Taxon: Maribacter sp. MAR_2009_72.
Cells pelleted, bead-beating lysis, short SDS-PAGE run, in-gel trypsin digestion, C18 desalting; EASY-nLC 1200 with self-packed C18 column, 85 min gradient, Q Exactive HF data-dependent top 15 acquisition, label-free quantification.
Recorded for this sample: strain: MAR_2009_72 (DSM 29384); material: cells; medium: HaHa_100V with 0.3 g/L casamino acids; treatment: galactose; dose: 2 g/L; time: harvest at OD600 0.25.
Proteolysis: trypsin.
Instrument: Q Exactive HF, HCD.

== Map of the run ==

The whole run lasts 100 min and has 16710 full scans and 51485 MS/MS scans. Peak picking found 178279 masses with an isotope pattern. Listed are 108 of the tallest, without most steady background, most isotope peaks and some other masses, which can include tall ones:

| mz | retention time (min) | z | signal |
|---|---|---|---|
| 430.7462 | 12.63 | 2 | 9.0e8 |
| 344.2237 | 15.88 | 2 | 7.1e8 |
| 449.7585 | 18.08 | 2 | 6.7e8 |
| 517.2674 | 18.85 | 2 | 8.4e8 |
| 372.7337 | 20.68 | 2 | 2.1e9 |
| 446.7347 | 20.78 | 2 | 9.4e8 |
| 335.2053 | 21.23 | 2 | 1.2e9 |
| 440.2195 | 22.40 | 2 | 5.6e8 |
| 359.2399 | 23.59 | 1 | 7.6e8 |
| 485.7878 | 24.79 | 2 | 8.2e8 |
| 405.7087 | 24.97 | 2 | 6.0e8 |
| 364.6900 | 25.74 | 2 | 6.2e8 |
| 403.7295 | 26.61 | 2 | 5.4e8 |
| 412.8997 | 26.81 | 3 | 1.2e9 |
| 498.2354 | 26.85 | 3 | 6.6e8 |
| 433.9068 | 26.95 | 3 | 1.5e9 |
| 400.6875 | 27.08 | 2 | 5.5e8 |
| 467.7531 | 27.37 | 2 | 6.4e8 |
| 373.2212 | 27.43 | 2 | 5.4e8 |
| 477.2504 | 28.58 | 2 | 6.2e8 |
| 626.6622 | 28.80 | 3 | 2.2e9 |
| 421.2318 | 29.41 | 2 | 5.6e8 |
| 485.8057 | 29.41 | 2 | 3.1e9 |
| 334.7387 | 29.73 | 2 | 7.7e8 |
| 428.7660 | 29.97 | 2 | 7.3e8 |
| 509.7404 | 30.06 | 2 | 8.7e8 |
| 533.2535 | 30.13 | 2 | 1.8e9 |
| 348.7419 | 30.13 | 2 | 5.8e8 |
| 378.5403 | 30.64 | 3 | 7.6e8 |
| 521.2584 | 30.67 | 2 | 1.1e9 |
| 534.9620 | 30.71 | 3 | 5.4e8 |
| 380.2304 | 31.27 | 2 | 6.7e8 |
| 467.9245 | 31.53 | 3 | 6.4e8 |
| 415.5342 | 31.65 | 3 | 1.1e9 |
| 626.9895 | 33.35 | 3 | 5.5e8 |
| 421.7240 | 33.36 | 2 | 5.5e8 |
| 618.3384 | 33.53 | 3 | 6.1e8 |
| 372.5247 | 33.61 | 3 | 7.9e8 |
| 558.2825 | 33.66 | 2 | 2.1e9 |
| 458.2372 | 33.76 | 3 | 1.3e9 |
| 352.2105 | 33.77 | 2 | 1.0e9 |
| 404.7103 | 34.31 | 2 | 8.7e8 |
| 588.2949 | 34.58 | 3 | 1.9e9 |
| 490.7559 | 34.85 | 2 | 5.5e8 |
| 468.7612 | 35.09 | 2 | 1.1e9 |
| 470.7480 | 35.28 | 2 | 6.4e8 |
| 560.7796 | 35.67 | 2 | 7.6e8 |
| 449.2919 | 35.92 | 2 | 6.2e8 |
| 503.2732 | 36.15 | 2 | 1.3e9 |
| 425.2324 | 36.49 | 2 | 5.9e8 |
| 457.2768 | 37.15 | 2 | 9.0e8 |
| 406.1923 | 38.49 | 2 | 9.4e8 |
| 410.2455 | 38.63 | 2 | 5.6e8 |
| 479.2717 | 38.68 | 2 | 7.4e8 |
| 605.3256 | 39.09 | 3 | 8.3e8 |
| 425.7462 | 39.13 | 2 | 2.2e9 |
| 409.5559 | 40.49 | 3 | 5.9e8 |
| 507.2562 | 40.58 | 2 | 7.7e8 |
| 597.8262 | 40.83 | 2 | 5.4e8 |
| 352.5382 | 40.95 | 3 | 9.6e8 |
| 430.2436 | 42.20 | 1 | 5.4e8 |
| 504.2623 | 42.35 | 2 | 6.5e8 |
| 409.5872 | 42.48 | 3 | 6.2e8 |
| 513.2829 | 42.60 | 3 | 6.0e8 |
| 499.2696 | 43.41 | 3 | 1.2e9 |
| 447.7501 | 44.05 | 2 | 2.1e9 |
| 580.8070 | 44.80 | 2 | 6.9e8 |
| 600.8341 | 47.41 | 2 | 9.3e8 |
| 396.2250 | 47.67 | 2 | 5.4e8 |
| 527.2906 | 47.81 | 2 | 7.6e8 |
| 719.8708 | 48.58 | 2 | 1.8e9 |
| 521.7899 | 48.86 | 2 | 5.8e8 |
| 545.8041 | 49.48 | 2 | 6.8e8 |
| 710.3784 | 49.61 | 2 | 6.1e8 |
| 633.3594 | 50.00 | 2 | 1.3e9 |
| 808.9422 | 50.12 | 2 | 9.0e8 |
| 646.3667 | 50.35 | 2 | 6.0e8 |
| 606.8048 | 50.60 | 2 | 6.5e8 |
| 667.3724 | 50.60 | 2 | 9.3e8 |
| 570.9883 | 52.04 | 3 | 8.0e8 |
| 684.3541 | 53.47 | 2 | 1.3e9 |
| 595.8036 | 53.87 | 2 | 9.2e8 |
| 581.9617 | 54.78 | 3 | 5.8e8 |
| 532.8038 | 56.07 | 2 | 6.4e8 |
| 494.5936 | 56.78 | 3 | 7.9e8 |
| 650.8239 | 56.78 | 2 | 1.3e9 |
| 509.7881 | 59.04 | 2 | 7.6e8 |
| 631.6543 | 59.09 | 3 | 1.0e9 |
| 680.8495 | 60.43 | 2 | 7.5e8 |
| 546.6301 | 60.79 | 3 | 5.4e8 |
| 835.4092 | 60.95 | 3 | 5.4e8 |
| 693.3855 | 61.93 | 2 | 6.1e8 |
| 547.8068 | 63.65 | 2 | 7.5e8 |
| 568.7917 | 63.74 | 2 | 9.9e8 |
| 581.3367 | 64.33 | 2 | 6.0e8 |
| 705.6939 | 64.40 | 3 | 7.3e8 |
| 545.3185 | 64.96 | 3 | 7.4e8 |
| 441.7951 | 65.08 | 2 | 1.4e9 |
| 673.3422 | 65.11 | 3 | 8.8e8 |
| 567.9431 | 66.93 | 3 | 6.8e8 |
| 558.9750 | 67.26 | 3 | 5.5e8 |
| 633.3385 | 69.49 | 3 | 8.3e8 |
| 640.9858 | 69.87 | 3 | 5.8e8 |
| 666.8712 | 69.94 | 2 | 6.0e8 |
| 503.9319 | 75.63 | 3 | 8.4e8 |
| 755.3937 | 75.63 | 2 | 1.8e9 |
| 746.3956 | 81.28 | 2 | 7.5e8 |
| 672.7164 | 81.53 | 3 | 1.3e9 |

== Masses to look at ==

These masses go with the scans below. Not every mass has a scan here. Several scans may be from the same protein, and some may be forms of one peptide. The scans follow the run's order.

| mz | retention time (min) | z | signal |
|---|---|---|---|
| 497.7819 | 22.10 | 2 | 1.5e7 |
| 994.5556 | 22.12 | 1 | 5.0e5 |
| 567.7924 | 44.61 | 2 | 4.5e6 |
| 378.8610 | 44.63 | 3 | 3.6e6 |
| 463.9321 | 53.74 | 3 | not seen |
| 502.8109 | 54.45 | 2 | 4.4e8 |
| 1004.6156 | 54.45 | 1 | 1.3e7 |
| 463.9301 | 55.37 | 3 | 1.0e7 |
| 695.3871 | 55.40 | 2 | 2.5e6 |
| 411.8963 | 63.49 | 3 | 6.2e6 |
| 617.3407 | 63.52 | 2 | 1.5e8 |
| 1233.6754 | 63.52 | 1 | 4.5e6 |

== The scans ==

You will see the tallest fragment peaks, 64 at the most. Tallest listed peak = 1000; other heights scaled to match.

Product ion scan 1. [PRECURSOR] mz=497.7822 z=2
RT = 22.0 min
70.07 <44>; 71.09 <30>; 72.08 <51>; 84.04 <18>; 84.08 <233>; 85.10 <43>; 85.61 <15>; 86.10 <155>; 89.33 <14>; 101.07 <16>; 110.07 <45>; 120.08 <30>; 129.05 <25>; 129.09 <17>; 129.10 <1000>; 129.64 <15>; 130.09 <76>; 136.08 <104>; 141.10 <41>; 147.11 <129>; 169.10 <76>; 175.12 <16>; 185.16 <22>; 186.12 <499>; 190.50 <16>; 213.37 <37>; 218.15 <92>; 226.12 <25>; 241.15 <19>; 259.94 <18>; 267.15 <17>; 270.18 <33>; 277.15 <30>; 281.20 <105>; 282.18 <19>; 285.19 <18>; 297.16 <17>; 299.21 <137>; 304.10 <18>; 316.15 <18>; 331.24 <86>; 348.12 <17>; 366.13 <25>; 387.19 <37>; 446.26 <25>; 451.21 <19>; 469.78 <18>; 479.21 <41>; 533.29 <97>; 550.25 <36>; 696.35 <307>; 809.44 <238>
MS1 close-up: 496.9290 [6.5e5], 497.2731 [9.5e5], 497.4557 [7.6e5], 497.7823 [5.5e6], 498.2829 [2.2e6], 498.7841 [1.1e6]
Explained peaks: 129.10 [y1-H2O] | 186.12 [b2] | 696.35 [y6] | 809.44 [y7] | 84.08 [K-NH3 immonium] | 86.10 [L/I immonium] | 299.21 [b3] | 147.11 [y1] | 281.20 [b3-H2O] | 136.08 [Y immonium] | 533.29 [y5] | 218.15 [y2] | 331.24 [y3] | 130.09 [y1-NH3] | 169.10 [b2-NH3] | 479.21 [internal IYSD] | 387.19 [internal SDLA] | 277.15 [internal IY] | 446.26 [y4] | 366.13 [internal YSD] | 282.18 [b3-NH3] | 316.15 [internal SDL] | 267.15 [y5^2] | 348.12 [internal YSD-H2O]
Leading candidate: GKIYSDLAK
Match confidence: 99%
Could also be: none close

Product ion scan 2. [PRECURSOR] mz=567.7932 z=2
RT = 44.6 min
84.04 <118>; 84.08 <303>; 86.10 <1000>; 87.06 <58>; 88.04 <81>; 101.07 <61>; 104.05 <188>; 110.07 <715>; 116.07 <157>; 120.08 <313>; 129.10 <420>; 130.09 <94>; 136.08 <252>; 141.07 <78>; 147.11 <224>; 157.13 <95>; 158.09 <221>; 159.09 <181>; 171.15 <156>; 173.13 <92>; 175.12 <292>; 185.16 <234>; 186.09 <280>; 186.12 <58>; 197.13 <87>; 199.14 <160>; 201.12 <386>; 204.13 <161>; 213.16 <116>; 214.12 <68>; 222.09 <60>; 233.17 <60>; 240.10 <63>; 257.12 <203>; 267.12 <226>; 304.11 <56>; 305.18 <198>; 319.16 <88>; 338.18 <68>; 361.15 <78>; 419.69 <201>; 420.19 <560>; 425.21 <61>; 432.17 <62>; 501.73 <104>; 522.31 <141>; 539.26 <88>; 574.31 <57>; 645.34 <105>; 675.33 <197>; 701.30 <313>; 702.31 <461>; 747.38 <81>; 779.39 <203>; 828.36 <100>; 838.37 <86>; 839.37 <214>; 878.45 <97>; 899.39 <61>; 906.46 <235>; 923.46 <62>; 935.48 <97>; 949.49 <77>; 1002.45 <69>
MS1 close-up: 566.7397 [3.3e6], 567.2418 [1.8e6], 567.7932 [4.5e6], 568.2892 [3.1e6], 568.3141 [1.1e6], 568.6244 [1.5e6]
Explained peaks: 86.10 [L/I immonium] | 110.07 [H immonium] | 201.12 [a2] | 120.08 [F immonium] | 175.12 [y1] | 136.08 [Y immonium] | 906.46 [y8] | 158.09 [y1-NH3] | 779.39 [b8-H2O] | 645.34 [y5] | 88.04 [a1] | 338.18 [y2] | 574.31 [y4]
Leading candidate: DLGGFAVHYR
Match confidence: 90%
Could also be: none close

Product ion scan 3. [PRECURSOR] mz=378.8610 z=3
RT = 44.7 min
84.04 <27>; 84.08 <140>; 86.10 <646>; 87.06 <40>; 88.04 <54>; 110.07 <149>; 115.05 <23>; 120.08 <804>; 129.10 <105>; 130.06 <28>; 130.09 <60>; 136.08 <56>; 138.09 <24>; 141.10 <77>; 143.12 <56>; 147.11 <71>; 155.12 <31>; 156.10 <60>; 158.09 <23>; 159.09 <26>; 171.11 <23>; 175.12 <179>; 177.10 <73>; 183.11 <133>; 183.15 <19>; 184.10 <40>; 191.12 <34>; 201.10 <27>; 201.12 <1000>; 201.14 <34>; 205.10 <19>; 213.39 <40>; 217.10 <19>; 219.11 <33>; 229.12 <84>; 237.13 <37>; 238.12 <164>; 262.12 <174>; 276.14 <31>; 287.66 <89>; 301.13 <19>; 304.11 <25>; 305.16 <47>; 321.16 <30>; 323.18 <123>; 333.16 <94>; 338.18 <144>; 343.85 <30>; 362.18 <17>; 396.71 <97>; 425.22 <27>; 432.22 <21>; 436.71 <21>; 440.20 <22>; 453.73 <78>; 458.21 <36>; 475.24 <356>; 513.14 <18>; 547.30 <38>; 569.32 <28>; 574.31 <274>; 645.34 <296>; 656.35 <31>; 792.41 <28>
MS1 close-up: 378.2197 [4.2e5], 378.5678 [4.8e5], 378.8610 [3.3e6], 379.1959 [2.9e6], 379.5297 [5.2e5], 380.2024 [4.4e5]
The same neutral mass as scan 2, in a different charge state and at about the same time. The peaks in common include that scan's y1, y2, y4 and y5.
Explained peaks: 201.12 [a2] | 120.08 [F immonium] | 86.10 [L/I immonium] | 475.24 [y3] | 645.34 [y5] | 574.31 [y4] | 175.12 [y1] | 262.12 [internal GGF] | 238.12 [y3^2] | 110.07 [H immonium] | 338.18 [y2] | 323.18 [y5^2] | 396.71 [y6^2] | 333.16 [internal GGFA] | 287.66 [y4^2] | 229.12 [b2] | 453.73 [y8^2] | 177.10 [internal GF-CO] | 143.12 [internal LG-CO] | 136.08 [Y immonium] | 88.04 [a1] | 87.06 [internal GG-CO] | 237.13 [internal VH] | 458.21 [y3-NH3] | 191.12 [internal FA-CO] | 219.11 [internal FA] | 276.14 [internal GFA] | 321.16 [y2-NH3] | 792.41 [y6] | 425.22 [y7^2] | 171.11 [internal LG] | 158.09 [y1-NH3] | 115.05 [internal GG] | 301.13 [internal HY] | 205.10 [internal GF]
Leading candidate: DLGGFAVHYR
Match confidence: 99%
Could also be: none close

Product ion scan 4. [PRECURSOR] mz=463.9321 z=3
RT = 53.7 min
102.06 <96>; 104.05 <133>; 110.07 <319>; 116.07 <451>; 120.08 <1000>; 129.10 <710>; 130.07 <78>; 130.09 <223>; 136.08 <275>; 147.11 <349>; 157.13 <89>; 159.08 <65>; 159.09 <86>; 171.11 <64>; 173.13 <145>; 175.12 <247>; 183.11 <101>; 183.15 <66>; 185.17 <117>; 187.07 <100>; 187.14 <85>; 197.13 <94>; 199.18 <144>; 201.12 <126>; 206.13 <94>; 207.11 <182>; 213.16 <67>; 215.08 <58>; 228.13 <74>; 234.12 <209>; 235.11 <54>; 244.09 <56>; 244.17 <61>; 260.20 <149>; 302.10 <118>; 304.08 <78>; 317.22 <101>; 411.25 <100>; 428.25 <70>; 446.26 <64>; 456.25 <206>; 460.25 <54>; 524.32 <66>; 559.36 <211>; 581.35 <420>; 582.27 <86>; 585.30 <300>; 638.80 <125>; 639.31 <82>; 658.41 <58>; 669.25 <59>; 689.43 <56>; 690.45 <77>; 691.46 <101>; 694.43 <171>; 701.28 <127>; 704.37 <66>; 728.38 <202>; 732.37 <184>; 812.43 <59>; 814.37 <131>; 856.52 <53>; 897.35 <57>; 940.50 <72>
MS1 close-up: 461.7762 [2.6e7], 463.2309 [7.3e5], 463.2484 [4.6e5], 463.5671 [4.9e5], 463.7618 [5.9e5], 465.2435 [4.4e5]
Explained peaks: 120.08 [F immonium] | 129.10 [y1-H2O] | 147.11 [y1] | 585.30 [b5] | 130.09 [y1-NH3] | 559.36 [y5] | 456.25 [b4] | 732.37 [b6] | 260.20 [y2] | 317.22 [y3] | 102.06 [E immonium] | 428.25 [y4-H2O] | 704.37 [a6] | 446.26 [y4] | 658.41 [y6]
Leading candidate: RALDEFVIEGIK
Match confidence: 90%
Could also be: none close

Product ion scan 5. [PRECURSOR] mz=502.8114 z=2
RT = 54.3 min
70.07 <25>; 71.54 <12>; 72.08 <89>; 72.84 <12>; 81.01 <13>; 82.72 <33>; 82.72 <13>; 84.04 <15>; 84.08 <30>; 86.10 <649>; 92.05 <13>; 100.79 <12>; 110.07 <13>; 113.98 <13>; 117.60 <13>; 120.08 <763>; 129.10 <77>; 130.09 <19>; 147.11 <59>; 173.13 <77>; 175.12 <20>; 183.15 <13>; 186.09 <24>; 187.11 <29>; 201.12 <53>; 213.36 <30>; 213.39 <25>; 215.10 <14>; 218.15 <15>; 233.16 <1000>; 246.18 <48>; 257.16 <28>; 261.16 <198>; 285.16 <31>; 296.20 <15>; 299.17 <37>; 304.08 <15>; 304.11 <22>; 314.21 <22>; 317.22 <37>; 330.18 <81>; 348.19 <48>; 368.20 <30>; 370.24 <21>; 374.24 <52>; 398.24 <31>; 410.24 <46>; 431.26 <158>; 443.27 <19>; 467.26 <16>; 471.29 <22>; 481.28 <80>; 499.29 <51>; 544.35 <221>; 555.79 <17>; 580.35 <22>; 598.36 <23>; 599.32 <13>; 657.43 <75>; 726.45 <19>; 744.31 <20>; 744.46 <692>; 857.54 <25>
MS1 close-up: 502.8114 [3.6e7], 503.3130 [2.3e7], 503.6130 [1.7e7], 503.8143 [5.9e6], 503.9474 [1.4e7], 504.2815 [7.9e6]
Explained peaks: 233.16 [a2] | 120.08 [F immonium] | 744.46 [y8] | 86.10 [L/I immonium] | 544.35 [y6] | 261.16 [b2] | 431.26 [y5] | 72.08 [V immonium] | 330.18 [b3-H2O] | 173.13 [internal IS-CO] | 129.10 [y1-H2O] | 657.43 [y7] | 147.11 [y1] | 201.12 [internal IS] | 374.24 [y4] | 348.19 [b3] | 246.18 [y2] | 317.22 [y3] | 299.17 [internal LGGA] | 285.16 [internal GGAV] | 84.08 [K-NH3 immonium] | 186.09 [internal GGA] | 314.21 [internal ISI] | 726.45 [y8-H2O] | 443.27 [b4-H2O] | 130.09 [y1-NH3] | 296.20 [internal ISI-H2O]
Leading candidate: FISILGGAVK
Match confidence: 99%
Could also be: none close

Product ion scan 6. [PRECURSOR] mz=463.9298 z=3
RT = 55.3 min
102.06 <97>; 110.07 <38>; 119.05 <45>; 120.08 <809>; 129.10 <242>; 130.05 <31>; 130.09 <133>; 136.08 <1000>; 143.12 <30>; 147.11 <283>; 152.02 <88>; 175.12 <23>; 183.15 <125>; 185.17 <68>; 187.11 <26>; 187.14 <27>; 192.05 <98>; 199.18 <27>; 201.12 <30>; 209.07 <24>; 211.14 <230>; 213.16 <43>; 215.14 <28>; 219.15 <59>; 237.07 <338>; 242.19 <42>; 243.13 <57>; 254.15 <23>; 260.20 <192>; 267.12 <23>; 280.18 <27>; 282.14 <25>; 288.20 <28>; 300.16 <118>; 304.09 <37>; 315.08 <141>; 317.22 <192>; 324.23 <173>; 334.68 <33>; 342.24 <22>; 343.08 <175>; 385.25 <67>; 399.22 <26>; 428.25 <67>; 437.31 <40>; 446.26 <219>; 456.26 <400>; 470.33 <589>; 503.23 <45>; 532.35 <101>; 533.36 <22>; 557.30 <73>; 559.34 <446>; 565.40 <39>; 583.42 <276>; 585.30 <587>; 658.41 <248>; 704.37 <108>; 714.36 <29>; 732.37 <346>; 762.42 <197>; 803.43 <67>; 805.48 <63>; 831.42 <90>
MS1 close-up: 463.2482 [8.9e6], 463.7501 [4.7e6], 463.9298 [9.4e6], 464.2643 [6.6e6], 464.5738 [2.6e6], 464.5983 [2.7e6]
The same precursor as scan 4, but 2 min later. Recurring here: that scan's b5, b6, y1, y2, y3, y4, y5 and y6.
Explained peaks: 120.08 [F immonium] | 585.30 [b5] | 559.34 [y5] | 456.26 [b4] | 732.37 [b6] | 147.11 [y1] | 658.41 [y6] | 129.10 [y1-H2O] | 446.26 [y4] | 260.20 [y2] | 317.22 [y3] | 130.09 [y1-NH3] | 300.16 [internal ALD] | 704.37 [a6] | 102.06 [E immonium] | 557.30 [a5] | 185.17 [internal VI-CO] | 428.25 [y4-H2O] | 805.48 [y7] | 243.13 [internal IE] | 213.16 [internal VI] | 242.19 [y2-H2O] | 714.36 [b6-H2O] | 215.14 [internal IE-CO] | 280.18 [y5^2] | 399.22 [internal VIEG]
Leading candidate: RALDEFVIEGIK
Match confidence: 99%
Could also be: none close

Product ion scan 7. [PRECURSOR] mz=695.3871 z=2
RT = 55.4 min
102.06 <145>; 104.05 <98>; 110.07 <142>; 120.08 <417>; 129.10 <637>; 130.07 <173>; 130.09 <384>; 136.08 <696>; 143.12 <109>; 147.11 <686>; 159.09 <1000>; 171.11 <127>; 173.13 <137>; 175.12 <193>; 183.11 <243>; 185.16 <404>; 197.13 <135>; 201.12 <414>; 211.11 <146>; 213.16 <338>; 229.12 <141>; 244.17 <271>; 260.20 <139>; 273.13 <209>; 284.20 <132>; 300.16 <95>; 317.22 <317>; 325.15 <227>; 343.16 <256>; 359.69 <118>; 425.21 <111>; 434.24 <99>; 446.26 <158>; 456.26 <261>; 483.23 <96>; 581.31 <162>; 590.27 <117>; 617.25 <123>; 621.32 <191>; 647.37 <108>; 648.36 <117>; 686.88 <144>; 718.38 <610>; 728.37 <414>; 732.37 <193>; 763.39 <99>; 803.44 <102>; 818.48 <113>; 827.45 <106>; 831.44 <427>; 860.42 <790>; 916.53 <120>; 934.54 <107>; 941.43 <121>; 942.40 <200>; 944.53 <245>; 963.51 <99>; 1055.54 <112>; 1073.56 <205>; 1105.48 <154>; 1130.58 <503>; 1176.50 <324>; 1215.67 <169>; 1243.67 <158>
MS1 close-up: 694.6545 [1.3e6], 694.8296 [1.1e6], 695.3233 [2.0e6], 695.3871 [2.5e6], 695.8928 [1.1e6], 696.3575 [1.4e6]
Same neutral mass as scan 6, at another charge and at about the same time. The peaks in common include scan 6's b4, b6, y1, y2, y3 and y4.
Explained peaks: 147.11 [y1] | 129.10 [y1-H2O] | 1130.58 [b10] | 831.44 [b7] | 120.08 [F immonium] | 130.09 [y1-NH3] | 317.22 [y3] | 456.26 [b4] | 944.53 [b8] | 1073.56 [b9] | 732.37 [b6] | 1215.67 [y11-H2O] | 1243.67 [b11] | 446.26 [y4] | 102.06 [E immonium] | 686.88 [p-NH3^2] | 260.20 [y2] | 803.44 [a7] | 300.16 [internal ALD]
Leading candidate: RALDEFVIEGIK
Match confidence: 90%
Could also be: none close

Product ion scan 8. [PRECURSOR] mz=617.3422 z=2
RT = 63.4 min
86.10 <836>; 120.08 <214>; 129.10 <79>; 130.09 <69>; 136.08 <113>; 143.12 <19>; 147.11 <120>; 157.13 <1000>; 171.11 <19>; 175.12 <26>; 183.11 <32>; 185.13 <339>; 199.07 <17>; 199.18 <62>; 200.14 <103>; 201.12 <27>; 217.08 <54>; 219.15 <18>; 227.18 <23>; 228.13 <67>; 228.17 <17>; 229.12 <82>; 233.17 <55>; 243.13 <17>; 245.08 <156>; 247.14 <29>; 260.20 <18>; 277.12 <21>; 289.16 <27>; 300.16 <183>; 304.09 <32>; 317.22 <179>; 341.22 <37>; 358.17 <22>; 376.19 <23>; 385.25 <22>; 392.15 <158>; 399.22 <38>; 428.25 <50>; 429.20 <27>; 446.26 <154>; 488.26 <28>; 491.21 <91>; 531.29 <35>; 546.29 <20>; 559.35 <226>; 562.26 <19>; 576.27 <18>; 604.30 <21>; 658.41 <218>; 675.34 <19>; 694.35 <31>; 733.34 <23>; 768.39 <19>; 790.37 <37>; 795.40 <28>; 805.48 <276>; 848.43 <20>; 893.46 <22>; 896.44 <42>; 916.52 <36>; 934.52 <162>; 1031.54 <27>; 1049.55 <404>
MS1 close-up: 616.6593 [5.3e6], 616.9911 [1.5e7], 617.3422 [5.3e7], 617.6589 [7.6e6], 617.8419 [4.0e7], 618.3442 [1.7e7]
Relative to scan 7, this peptide measures about 156.09 Da lighter. Recurring here: scan 7's y1, y2, y3 and y4. Shifted by that mass: that scan's b6 to 576.27 (b5 here), b7 to 675.34 (b6 here).
Explained peaks: 157.13 [a2] | 86.10 [L/I immonium] | 1049.55 [y9] | 185.13 [b2] | 805.48 [y7] | 559.35 [y5] | 658.41 [y6] | 120.08 [F immonium] | 300.16 [b3] | 317.22 [y3] | 934.52 [y8] | 392.15 [internal DEF] | 245.08 [internal DE] | 446.26 [y4] | 147.11 [y1] | 491.21 [internal DEFV] | 229.12 [internal LD] | 129.10 [y1-H2O] | 130.09 [y1-NH3] | 217.08 [internal DE-CO] | 428.25 [y4-H2O] | 399.22 [internal VIEG] | 916.52 [y8-H2O] | 247.14 [internal FV] | 429.20 [b4] | 1031.54 [y9-H2O] | 201.12 [internal LD-CO] | 376.19 [internal EFV] | 277.12 [internal EF] | 675.34 [b6] | 143.12 [internal GI-CO] | 171.11 [internal GI] | 260.20 [y2] | 219.15 [internal FV-CO] | 576.27 [b5] | 243.13 [internal IE]
Leading candidate: ALDEFVIEGIK
Match confidence: 99%
Could also be: none close

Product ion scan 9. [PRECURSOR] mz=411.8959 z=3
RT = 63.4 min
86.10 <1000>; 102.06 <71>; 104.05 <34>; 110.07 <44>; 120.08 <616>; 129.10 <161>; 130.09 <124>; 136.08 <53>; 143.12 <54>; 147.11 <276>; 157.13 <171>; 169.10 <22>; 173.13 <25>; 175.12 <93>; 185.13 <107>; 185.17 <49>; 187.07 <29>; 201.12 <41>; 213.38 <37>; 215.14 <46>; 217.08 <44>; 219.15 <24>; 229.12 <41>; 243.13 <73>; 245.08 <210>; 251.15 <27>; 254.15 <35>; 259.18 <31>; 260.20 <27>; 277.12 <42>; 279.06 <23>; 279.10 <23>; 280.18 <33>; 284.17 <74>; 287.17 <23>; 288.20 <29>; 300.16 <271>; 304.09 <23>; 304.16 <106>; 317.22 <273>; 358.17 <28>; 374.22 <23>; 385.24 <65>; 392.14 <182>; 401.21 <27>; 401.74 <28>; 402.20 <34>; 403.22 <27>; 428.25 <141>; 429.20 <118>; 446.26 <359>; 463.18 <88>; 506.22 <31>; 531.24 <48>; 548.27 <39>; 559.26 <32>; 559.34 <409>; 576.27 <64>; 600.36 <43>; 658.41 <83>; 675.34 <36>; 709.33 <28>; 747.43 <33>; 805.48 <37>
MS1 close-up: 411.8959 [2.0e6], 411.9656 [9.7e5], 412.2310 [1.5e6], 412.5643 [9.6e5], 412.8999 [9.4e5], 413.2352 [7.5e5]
Same neutral mass as scan 8, in a different charge state and at about the same time. The peaks in common include that scan's b5, y1, y2, y3, y4, y5, y6 and y7.
Explained peaks: 86.10 [L/I immonium] | 120.08 [F immonium] | 559.34 [y5] | 446.26 [y4] | 147.11 [y1] | 317.22 [y3] | 300.16 [b3] | 245.08 [internal DE] | 392.14 [internal DEF] | 157.13 [a2] | 129.10 [y1-H2O] | 428.25 [y4-H2O] | 130.09 [y1-NH3] | 429.20 [b4] | 185.13 [b2] | 658.41 [y6] | 243.13 [internal IE] | 102.06 [E immonium] | 576.27 [b5] | 215.14 [internal IE-CO] | 217.08 [internal DE-CO] | 277.12 [internal EF] | 229.12 [internal LD] | 201.12 [internal LD-CO] | 548.27 [a5] | 805.48 [y7] | 280.18 [y5^2] | 187.07 [internal EG] | 260.20 [y2]
Leading candidate: ALDEFVIEGIK
Match confidence: 99%
Could also be: none close

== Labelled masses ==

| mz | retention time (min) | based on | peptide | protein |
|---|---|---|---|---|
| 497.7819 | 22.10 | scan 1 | GKIYSDLAK | Tetratricopeptide repeat-containing protein (A0A1H4J1T3) |
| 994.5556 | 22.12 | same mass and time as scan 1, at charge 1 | GKIYSDLAK | Tetratricopeptide repeat-containing protein (A0A1H4J1T3) |
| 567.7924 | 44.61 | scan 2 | DLGGFAVHYR | - |
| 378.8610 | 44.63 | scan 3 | DLGGFAVHYR | - |
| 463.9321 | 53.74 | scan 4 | RALDEFVIEGIK | Biotin carboxylase (A0A1H4KRU4) |
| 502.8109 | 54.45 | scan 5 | FISILGGAVK | - |
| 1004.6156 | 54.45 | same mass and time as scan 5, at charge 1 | FISILGGAVK | - |
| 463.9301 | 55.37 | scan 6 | RALDEFVIEGIK | Biotin carboxylase (A0A1H4KRU4) |
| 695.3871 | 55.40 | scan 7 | RALDEFVIEGIK | Biotin carboxylase (A0A1H4KRU4) |
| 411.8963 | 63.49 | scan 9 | ALDEFVIEGIK | Biotin carboxylase (A0A1H4KRU4) |
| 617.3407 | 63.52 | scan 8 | ALDEFVIEGIK | Biotin carboxylase (A0A1H4KRU4) |
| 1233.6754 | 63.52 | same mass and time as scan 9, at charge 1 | ALDEFVIEGIK | Biotin carboxylase (A0A1H4KRU4) |

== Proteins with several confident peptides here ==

- Scans 4, 6, 7, 8 and 9: 2 peptides of Biotin carboxylase (SAMN05192540_1047, A0A1H4KRU4, Maribacter dokdonensis). These scans cover residues 403-414 of its 450 residues.